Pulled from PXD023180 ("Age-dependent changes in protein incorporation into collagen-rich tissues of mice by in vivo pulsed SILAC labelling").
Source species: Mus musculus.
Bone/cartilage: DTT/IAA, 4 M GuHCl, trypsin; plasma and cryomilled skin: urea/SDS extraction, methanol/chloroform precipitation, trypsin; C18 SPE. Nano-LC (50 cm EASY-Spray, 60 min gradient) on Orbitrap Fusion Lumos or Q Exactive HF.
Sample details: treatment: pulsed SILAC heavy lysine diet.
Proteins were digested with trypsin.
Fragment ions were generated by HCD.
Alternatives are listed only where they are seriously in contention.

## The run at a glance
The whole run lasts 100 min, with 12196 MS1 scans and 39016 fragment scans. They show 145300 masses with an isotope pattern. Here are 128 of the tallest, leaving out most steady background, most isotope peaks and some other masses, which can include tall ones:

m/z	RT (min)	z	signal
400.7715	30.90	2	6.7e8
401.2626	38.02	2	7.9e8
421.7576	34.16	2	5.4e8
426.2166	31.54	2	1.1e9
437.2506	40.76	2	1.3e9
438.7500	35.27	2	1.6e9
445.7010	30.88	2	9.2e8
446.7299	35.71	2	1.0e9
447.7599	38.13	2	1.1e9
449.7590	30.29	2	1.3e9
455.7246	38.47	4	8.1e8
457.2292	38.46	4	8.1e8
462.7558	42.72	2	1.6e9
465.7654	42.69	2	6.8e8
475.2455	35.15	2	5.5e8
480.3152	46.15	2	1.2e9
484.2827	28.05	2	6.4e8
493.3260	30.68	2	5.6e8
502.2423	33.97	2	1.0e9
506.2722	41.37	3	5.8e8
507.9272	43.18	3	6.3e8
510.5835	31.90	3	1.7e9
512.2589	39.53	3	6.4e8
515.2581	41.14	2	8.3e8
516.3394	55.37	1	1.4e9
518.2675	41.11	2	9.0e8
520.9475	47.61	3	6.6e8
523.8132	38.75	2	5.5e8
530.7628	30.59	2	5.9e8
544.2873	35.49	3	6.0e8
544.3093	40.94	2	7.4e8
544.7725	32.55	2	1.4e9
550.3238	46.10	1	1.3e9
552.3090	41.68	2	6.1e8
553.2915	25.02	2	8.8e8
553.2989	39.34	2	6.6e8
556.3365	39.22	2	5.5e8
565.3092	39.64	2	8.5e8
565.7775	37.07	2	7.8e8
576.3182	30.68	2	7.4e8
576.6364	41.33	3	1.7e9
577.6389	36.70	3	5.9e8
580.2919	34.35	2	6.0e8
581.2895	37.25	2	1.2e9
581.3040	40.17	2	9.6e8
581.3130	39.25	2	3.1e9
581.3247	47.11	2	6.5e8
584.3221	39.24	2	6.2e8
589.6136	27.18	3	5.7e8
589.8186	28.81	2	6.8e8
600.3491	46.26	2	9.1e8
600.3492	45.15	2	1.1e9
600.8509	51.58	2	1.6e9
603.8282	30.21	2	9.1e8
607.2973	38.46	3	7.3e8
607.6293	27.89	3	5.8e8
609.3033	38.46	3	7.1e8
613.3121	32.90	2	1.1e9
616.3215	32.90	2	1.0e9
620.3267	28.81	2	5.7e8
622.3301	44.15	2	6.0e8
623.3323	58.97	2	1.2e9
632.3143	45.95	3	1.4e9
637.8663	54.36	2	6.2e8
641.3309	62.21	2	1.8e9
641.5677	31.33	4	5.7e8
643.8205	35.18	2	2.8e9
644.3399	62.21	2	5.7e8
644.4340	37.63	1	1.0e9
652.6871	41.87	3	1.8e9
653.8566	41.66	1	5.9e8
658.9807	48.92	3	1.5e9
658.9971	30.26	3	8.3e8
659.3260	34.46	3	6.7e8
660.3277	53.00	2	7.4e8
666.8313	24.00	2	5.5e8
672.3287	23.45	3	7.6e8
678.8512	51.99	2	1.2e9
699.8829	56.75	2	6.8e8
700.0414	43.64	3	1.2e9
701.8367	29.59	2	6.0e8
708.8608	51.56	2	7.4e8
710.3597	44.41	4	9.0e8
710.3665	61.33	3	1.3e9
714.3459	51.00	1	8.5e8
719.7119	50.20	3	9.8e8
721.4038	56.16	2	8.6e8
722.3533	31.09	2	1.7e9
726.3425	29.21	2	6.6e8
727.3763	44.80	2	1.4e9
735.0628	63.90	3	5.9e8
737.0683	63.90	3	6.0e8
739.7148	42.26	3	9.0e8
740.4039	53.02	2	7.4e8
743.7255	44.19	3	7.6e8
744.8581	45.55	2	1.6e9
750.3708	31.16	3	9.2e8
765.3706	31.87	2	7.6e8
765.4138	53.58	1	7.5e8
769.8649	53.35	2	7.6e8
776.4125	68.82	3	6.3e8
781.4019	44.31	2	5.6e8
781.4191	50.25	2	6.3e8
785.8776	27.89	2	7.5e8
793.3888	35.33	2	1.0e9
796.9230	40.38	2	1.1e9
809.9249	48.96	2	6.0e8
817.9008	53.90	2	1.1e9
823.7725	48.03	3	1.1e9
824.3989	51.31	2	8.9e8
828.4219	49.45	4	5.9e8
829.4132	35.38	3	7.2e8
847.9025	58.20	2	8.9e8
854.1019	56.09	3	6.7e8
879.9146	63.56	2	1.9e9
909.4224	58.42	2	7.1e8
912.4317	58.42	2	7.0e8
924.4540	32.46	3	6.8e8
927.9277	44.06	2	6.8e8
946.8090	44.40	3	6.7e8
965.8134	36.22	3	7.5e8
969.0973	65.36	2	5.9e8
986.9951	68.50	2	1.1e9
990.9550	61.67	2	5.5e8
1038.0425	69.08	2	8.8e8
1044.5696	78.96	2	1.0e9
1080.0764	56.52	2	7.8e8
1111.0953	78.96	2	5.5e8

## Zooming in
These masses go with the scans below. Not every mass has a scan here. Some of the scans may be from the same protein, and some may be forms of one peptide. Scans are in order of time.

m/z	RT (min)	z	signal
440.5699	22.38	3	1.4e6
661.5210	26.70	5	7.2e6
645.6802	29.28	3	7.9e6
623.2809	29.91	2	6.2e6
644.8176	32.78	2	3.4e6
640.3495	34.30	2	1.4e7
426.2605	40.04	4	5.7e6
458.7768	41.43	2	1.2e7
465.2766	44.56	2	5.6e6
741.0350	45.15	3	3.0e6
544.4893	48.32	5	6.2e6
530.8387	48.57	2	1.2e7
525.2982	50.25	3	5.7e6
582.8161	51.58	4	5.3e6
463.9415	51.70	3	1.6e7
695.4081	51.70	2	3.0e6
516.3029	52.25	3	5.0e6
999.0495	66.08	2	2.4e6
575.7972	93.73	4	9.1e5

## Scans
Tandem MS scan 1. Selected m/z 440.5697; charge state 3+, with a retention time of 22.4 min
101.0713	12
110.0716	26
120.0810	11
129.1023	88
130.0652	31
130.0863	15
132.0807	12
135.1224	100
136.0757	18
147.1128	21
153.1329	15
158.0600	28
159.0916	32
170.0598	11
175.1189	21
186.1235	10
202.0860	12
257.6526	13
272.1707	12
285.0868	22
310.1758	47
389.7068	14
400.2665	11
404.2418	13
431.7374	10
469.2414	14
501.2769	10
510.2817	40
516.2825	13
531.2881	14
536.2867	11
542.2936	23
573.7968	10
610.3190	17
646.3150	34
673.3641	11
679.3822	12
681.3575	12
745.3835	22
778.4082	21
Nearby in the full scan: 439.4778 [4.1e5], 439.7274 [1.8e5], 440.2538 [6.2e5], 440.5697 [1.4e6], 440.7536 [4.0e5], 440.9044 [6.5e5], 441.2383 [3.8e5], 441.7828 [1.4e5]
Leading candidate: DGQKLPAGKDYK (90%)
Annotation:
y1 147.1128
y2 310.1758
y5 610.3190
y6 681.3575
y7 778.4082
y7++ 389.7068
b5 542.2936
y1-H2O 129.1023
y1-NH3 130.0863
int PAGKD 469.2414
immonium Q 101.0713
immonium Y 136.0757

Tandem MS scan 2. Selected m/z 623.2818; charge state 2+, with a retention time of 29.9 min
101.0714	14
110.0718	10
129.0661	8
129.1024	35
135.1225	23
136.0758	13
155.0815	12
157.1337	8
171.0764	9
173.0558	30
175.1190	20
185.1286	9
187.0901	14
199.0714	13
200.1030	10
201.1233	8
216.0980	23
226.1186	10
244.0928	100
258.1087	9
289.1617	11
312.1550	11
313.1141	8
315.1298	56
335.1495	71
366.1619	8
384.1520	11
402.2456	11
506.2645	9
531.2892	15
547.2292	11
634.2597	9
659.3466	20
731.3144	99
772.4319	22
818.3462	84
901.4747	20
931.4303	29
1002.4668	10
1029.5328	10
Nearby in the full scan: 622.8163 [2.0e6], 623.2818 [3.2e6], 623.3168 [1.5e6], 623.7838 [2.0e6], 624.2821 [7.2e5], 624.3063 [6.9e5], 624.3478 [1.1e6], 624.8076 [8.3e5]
Leading candidate: DGAALSPSPDC[+57.0215]R (99%)
Annotation:
y1 175.1190
y2 335.1495
y4 547.2292
y5 634.2597
y6 731.3144
y6++ 366.1619
y7 818.3462
y8 931.4303
y9 1002.4668
b2 173.0558
b3 244.0928
b4 315.1298
a3 216.0980
int GA-CO 101.0714
int GA 129.0661
int AL-CO 157.1337
int AL 185.1286
int GAA 200.1030
int LS 201.1233

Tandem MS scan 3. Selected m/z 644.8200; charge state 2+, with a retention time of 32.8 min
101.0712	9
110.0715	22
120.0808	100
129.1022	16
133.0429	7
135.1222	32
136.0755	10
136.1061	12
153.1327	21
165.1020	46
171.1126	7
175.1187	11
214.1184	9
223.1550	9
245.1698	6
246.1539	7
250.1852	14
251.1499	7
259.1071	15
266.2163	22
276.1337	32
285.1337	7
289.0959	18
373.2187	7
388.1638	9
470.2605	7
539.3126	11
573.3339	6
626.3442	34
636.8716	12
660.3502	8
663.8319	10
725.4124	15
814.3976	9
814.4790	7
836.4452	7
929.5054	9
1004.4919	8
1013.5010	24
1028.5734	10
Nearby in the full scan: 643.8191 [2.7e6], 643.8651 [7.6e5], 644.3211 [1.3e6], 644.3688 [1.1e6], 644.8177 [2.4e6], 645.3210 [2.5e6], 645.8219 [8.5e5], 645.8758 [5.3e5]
Leading candidate: FQC[+57.0215]QVSGTDLK[+6.0201] (99%)
Annotation:
y1 153.1327
y2 266.2163
y5 539.3126
y6 626.3442
y7 725.4124
y9 1013.5010
b2 276.1337
y1-H2O 135.1222
y1-NH3 136.1061
y8-NH3 836.4452
b2-NH3 259.1071
int QC[+57.0215] 289.0959
int C[+57.0215]QV 388.1638
immonium Q 101.0712
immonium F 120.0808
immonium C(cam) 133.0429

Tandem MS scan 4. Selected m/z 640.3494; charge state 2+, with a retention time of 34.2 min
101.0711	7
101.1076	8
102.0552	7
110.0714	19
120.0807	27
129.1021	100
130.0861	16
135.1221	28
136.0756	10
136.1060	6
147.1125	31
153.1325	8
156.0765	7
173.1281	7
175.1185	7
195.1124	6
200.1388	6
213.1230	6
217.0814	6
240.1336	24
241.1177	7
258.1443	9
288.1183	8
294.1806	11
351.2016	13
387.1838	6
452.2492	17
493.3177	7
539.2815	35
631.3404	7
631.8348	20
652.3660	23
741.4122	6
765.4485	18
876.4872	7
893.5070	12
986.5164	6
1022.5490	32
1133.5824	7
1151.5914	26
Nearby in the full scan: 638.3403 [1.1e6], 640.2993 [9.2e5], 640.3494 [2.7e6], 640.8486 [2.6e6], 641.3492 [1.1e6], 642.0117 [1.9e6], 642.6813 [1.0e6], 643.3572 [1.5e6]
Leading candidate: KEEQLLSTGFK (99%)
Annotation:
y1 147.1125
y2 294.1806
y3 351.2016
y4 452.2492
y5 539.2815
y6 652.3660
y7 765.4485
y8 893.5070
y9 1022.5490
y10 1151.5914
b2 258.1443
b3 387.1838
b6 741.4122
b9 986.5164
b10 1133.5824
y1-H2O 129.1021
y1-NH3 130.0861
y8-NH3 876.4872
b2-H2O 240.1336
b2-NH3 241.1177
a1 101.1076
prec-H2O++ 631.3404
prec-NH3++ 631.8348
immonium Q 101.0711
immonium E 102.0552
immonium F 120.0807

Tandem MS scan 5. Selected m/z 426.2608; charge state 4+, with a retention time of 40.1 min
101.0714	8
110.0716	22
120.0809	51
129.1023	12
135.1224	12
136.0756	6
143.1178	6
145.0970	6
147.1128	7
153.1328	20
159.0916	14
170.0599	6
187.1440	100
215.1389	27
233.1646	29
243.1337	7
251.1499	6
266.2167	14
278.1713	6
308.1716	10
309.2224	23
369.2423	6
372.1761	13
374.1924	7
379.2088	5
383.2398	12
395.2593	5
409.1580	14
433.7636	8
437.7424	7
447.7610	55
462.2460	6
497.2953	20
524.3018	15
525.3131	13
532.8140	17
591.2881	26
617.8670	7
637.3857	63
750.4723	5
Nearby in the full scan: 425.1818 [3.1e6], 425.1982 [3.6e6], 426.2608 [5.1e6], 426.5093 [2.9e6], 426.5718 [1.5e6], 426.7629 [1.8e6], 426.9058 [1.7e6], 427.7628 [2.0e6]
Leading candidate: RRIEPLEVALGHLAK (90%)
Annotation:
y1 147.1128
y5 525.3131
b4++ 278.1713
b6++ 383.2398
b7++ 447.7610
b8++ 497.2953
b9++ 532.8140
b11++ 617.8670
y1-H2O 129.1023
b9-NH3++ 524.3018
int LGH 308.1716
int ALGH 379.2088
immonium H 110.0716

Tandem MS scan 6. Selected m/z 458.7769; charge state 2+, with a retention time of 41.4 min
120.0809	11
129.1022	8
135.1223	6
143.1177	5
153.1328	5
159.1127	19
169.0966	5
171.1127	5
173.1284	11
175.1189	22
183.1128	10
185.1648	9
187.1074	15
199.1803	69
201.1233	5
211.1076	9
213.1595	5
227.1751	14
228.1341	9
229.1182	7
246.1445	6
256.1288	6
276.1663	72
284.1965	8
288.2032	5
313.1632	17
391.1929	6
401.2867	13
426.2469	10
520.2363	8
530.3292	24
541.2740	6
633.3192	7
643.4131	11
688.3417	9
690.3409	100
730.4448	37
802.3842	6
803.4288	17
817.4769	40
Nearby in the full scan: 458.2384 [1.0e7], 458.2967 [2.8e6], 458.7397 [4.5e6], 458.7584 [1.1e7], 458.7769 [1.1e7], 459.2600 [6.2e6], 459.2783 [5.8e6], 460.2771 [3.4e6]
Leading candidate: VSSLEILR (99%)
Annotation:
y1 175.1189
y2 288.2032
y3 401.2867
y4 530.3292
y5 643.4131
y6 730.4448
y7 817.4769
b2 187.1074
b2-H2O 169.0966
b3-H2O 256.1288
a2 159.1127
a3 246.1445

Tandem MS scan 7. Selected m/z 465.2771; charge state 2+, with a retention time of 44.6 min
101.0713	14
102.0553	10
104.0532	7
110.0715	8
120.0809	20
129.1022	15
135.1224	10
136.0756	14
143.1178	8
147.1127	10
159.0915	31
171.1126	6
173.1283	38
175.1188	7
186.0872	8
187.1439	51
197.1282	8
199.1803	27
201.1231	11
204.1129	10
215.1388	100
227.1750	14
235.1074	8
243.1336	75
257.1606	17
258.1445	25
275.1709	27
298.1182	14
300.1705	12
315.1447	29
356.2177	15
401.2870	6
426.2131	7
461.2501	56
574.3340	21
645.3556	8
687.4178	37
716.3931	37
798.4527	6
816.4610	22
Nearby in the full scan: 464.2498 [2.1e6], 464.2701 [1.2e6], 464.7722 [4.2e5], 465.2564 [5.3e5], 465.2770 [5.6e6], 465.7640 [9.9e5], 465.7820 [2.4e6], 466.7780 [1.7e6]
Leading candidate: IEIIWQK (99%)
Annotation:
y1 147.1127
y2 275.1709
y3 461.2501
y4 574.3340
y5 687.4178
y6 816.4610
b2 243.1336
b3 356.2177
y1-H2O 129.1022
y2-H2O 257.1606
y2-NH3 258.1445
y6-H2O 798.4527
a2 215.1388
int II-CO 199.1803
int II 227.1750
int IW 300.1705
int WQ 315.1447
immonium Q 101.0713
immonium E 102.0553
immonium W 159.0915

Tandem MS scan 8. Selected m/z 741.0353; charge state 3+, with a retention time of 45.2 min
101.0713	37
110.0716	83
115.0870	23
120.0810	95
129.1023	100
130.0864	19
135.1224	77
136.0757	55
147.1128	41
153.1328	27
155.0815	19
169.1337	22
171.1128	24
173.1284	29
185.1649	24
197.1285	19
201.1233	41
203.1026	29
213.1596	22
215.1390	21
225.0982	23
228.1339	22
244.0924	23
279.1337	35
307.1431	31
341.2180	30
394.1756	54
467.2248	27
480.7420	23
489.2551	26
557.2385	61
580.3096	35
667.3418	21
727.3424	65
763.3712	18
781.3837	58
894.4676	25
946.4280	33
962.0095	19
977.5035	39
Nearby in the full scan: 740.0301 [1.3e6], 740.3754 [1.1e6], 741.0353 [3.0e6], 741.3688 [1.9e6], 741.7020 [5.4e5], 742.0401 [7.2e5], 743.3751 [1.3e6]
Leading candidate: HSLELSNLTVQDR[+0.9840]GIYSC[+57.0215]K (90%)
Annotation:
y1 147.1128
y2 307.1431
y3 394.1756
y4 557.2385
y6 727.3424
b2 225.0982
b4 467.2248
b5 580.3096
b6 667.3418
b7 781.3837
b8 894.4676
y1-H2O 129.1023
y1-NH3 130.0864
b7-H2O 763.3712
b9-H2O 977.5035
b9-H2O++ 489.2551
int GI 171.1128
int SL-CO 173.1284
int LT-H2O 197.1285
int SL 201.1233
int LT 215.1390
int NL 228.1339
int QD 244.0924
immonium Q 101.0713
immonium H 110.0716
immonium Y 136.0757

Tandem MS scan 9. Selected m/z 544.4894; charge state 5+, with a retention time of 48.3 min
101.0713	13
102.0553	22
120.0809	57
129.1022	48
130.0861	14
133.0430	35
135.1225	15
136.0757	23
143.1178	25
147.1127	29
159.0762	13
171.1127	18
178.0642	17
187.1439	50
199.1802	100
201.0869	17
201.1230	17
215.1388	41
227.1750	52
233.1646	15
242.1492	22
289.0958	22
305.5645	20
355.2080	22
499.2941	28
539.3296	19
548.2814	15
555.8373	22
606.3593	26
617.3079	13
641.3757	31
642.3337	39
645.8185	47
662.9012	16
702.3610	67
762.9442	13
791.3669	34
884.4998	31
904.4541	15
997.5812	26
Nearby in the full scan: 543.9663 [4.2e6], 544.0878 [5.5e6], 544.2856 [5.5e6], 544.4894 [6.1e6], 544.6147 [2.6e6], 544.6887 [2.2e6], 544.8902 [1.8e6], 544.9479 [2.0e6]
Leading candidate: ASNKFGADIC[+57.0215]QAELTIIDKPHFIK as its M+2 isotope (98%)
Annotation:
y1 147.1127
y5 641.3757
y7 884.4998
y8 997.5812
y8++ 499.2941
y9++ 555.8373
y10++ 606.3593
y11++ 662.9012
y13++ 762.9442
b2 159.0762
b5 548.2814
b8 791.3669
b9 904.4541
y1-H2O 129.1022
y1-NH3 130.0861
immonium Q 101.0713
immonium E 102.0553
immonium F 120.0809
immonium C(cam) 133.0430

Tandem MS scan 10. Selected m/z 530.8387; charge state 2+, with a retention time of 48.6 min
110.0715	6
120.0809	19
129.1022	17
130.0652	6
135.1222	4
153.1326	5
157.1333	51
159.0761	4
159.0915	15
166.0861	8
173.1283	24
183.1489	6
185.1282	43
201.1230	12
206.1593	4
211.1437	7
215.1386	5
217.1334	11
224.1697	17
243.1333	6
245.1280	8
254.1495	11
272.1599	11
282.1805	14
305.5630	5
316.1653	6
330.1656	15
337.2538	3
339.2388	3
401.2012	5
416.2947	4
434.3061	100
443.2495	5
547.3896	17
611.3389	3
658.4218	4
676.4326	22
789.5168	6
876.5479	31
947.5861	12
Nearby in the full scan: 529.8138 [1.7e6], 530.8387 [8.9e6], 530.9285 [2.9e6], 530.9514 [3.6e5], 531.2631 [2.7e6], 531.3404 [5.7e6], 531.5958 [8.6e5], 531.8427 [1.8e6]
Leading candidate: IASLEIPLAK[+6.0201] (99%)
Annotation:
y1 153.1326
y2 224.1697
y3 337.2538
y4 434.3061
y5 547.3896
y6 676.4326
y7 789.5168
y8 876.5479
y9 947.5861
b2 185.1282
b3 272.1599
y1-H2O 135.1222
y2-H2O 206.1593
y4-H2O 416.2947
y6-H2O 658.4218
b3-H2O 254.1495
a2 157.1333
int AS 159.0761
int SL-CO 173.1283
int IP-CO 183.1489
int SL 201.1230
int IP 211.1437
int LE-CO 215.1386
int LE 243.1333
int PLA 282.1805
int SLE 330.1656
int ASLE 401.2012
int SLEI 443.2495

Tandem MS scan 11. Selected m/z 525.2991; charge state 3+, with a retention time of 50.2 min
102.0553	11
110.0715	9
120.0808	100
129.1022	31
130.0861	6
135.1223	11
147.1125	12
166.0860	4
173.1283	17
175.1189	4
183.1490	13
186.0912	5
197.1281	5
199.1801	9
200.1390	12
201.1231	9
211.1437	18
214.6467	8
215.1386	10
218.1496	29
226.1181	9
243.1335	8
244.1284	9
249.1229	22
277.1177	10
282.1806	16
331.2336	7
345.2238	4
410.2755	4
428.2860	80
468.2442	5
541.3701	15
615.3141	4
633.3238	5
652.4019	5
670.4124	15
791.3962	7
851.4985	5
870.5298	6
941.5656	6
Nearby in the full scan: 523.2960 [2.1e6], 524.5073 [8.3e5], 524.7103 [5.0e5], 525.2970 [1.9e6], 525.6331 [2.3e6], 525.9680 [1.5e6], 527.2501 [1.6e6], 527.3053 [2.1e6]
Leading candidate: FEDKIASLEIPLAK (99%)
Annotation:
y1 147.1125
y2 218.1496
y3 331.2336
y4 428.2860
y4++ 214.6467
y5 541.3701
y6 670.4124
y8 870.5298
y9 941.5656
b2 277.1177
b5 633.3238
b7 791.3962
y1-H2O 129.1022
y1-NH3 130.0861
y2-H2O 200.1390
y2-NH3 201.1231
y4-H2O 410.2755
y6-H2O 652.4019
b5-H2O 615.3141
a2 249.1229
int IP-CO 183.1490
int IP 211.1437
int LE-CO 215.1386
int LE 243.1335
int DK 244.1284
int PLA 282.1806
immonium E 102.0553
immonium F 120.0808

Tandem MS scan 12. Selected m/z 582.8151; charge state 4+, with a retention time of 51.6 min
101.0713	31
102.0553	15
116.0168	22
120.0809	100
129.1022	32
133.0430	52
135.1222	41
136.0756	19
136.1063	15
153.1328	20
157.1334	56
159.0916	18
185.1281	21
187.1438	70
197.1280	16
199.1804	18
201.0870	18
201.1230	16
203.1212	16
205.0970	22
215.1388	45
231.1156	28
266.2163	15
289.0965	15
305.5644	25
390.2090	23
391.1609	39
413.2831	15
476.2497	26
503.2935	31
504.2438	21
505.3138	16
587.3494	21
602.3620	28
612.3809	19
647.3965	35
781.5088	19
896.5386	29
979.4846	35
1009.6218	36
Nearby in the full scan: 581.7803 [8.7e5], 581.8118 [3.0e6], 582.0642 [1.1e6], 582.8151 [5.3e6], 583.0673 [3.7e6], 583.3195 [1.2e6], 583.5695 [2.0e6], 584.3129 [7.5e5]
Leading candidate: FGADIC[+57.0215]QAELTIIDK[+6.0201]PHFIK[+6.0201] (99%)
Annotation:
y1 153.1328
y2 266.2163
y3 413.2831
y5 647.3965
y6 781.5088
y7 896.5386
y8 1009.6218
y8++ 505.3138
y10++ 612.3809
b2 205.0970
b4 391.1609
b5 504.2438
y1-H2O 135.1222
y1-NH3 136.1063
a5 476.2497
immonium Q 101.0713
immonium E 102.0553
immonium F 120.0809
immonium C(cam) 133.0430

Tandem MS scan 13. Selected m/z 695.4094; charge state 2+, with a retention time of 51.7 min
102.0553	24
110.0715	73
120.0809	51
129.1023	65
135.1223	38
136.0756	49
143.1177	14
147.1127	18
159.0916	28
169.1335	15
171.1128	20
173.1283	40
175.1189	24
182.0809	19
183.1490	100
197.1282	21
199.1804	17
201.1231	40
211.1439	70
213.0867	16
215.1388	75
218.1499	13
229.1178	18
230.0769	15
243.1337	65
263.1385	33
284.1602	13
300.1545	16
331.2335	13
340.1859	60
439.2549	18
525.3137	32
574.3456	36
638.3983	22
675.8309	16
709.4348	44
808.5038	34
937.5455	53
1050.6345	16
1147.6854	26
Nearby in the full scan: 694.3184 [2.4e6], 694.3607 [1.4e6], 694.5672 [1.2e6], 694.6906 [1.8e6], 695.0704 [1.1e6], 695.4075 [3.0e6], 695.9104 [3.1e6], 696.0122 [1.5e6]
Leading candidate: IEPLEVALGHLAK (99%)
Annotation:
y1 147.1127
y2 218.1499
y3 331.2335
y5 525.3137
y6 638.3983
y7 709.4348
y8 808.5038
y9 937.5455
y10 1050.6345
y11 1147.6854
y11++ 574.3456
b2 243.1337
b3 340.1859
y1-H2O 129.1023
y2-NH3 201.1231
a2 215.1388
int VA-CO 143.1177
int VA 171.1128
int PL-CO 183.1490
int PL 211.1439
int EV 229.1178
int EVA 300.1545
int PLEV 439.2549
immonium E 102.0553
immonium H 110.0715

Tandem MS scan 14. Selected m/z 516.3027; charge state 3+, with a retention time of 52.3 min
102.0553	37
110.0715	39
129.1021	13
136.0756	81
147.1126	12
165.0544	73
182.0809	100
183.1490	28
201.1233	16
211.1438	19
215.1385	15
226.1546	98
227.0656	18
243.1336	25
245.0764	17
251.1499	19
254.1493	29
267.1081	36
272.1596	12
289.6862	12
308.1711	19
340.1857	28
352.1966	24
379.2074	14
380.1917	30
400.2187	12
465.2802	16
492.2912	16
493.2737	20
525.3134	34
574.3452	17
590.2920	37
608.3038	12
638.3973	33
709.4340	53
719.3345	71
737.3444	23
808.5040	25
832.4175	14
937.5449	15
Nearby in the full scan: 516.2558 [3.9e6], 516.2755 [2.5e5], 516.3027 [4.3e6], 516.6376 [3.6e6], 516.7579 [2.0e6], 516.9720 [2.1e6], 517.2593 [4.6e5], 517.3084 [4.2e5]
Against scan 13, this peptide measures about 157.08 Da heavier. Shared peaks include scan 13's y1, y5, y6, y7, y8, y9 and y11++. Moved by the same mass: that scan's b2 to 400.2187 (b3 here).
Leading candidate: R[+0.9840]IEPLEVALGHLAK (90%)
Annotation:
y1 147.1126
y5 525.3134
y6 638.3973
y7 709.4340
y8 808.5040
y9 937.5449
y11++ 574.3452
b3 400.2187
y1-H2O 129.1021
y2-NH3 201.1233
b2-NH3 254.1493
int LGH 308.1711
int IEP 340.1857
int ALGH 379.2074
immonium E 102.0553
immonium H 110.0715

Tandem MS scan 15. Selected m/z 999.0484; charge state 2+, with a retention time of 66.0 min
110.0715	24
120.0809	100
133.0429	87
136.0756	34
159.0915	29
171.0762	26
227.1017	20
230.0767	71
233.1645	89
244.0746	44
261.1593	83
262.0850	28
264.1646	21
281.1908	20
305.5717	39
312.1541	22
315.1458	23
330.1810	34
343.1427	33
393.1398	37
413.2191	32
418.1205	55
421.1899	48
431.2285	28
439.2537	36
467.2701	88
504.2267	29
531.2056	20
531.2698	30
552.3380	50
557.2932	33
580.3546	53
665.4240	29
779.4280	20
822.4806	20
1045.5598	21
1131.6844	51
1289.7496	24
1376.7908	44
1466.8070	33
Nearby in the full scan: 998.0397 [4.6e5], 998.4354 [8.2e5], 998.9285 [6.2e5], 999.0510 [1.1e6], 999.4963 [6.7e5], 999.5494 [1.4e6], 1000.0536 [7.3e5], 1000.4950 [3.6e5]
Leading candidate: FLC[+57.0215]TVSGTPVIEIIWQK[+6.0201] (99%)
Annotation:
y2 281.1908
y3 467.2701
y4 580.3546
y6 822.4806
y9 1131.6844
y11 1289.7496
y12 1376.7908
b2 261.1593
b3 421.1899
y2-NH3 264.1646
b4-H2O 504.2267
a2 233.1645
int C[+57.0215]T-H2O 244.0746
int C[+57.0215]T 262.0850
int WQ 315.1458
int PVIE 439.2537
int PVIEI 552.3380
int PVIEII 665.4240
immonium F 120.0809
immonium C(cam) 133.0429
immonium W 159.0915

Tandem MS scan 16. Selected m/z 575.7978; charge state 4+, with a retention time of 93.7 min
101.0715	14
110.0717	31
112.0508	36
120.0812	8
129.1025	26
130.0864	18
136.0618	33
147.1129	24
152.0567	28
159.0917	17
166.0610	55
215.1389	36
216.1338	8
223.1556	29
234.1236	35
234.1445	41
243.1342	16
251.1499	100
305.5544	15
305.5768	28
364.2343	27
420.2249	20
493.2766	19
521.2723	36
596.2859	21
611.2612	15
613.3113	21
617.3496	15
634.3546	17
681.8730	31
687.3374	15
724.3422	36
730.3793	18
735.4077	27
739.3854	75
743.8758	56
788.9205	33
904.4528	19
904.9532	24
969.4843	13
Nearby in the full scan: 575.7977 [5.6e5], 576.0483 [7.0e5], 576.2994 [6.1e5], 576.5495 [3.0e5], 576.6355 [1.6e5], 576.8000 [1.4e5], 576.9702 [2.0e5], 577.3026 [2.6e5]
Leading candidate: IHLECQVDEDRKVTITWSK (99%)
Annotation:
y1 147.1129
y2 234.1445
y3 420.2249
y4 521.2723
y5 634.3546
y6 735.4077
y10++ 617.3496
y11++ 681.8730
y12++ 739.3854
y13++ 788.9205
y15++ 904.4528
b2 251.1499
b3 364.2343
b4 493.2766
b5 596.2859
b6 724.3422
y1-H2O 129.1025
y1-NH3 130.0864
y2-H2O 216.1338
y12-H2O++ 730.3793
a2 223.1556
int TI 215.1389
int LE 243.1342
immonium Q 101.0715
immonium H 110.0717
immonium W 159.0917
y15++ iso1 904.9532

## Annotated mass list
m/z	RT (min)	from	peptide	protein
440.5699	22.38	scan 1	DGQKLPAGKDYK	Ttn
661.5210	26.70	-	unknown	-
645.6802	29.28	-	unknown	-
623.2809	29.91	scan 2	DGAALSPSPDC[+57.0215]R	Ttn
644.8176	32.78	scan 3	FQC[+57.0215]QVSGTDLK[+6.0201]	Ttn
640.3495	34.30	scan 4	KEEQLLSTGFK	Ttn
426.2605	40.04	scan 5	RRIEPLEVALGHLAK	Ttn
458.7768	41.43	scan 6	VSSLEILR	Ttn
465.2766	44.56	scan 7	IEIIWQK	Ttn
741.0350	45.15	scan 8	HSLELSNLTVQDR[+0.9840]GIYSC[+57.0215]K	Ttn
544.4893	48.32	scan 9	ASNKFGADIC[+57.0215]QAELTIIDKPHFIK as its M+2 isotope	Ttn
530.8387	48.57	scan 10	IASLEIPLAK[+6.0201]	Ttn
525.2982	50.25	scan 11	FEDKIASLEIPLAK	Ttn
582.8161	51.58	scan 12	FGADIC[+57.0215]QAELTIIDK[+6.0201]PHFIK[+6.0201]	Ttn
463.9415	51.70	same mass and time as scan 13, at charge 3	IEPLEVALGHLAK	Ttn
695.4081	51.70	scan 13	IEPLEVALGHLAK	Ttn
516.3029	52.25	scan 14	R[+0.9840]IEPLEVALGHLAK	Ttn
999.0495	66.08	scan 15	FLC[+57.0215]TVSGTPVIEIIWQK[+6.0201]	Ttn
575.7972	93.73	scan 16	IHLECQVDEDRKVTITWSK	Ttn

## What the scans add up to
- Scans 1, 2, 3, 4, 5, 6, 7, 8, 9, 10, 11, 12, 13, 14, 15 and 16: 16 peptides of Titin (Ttn, A2ASS6). These scans cover residues 3280-3290, 3370-3380, 4348-4362, 4398-4405, 4458-4486, 4494-4536, 4549-4579 and 4582-4595 of its 35213 residues.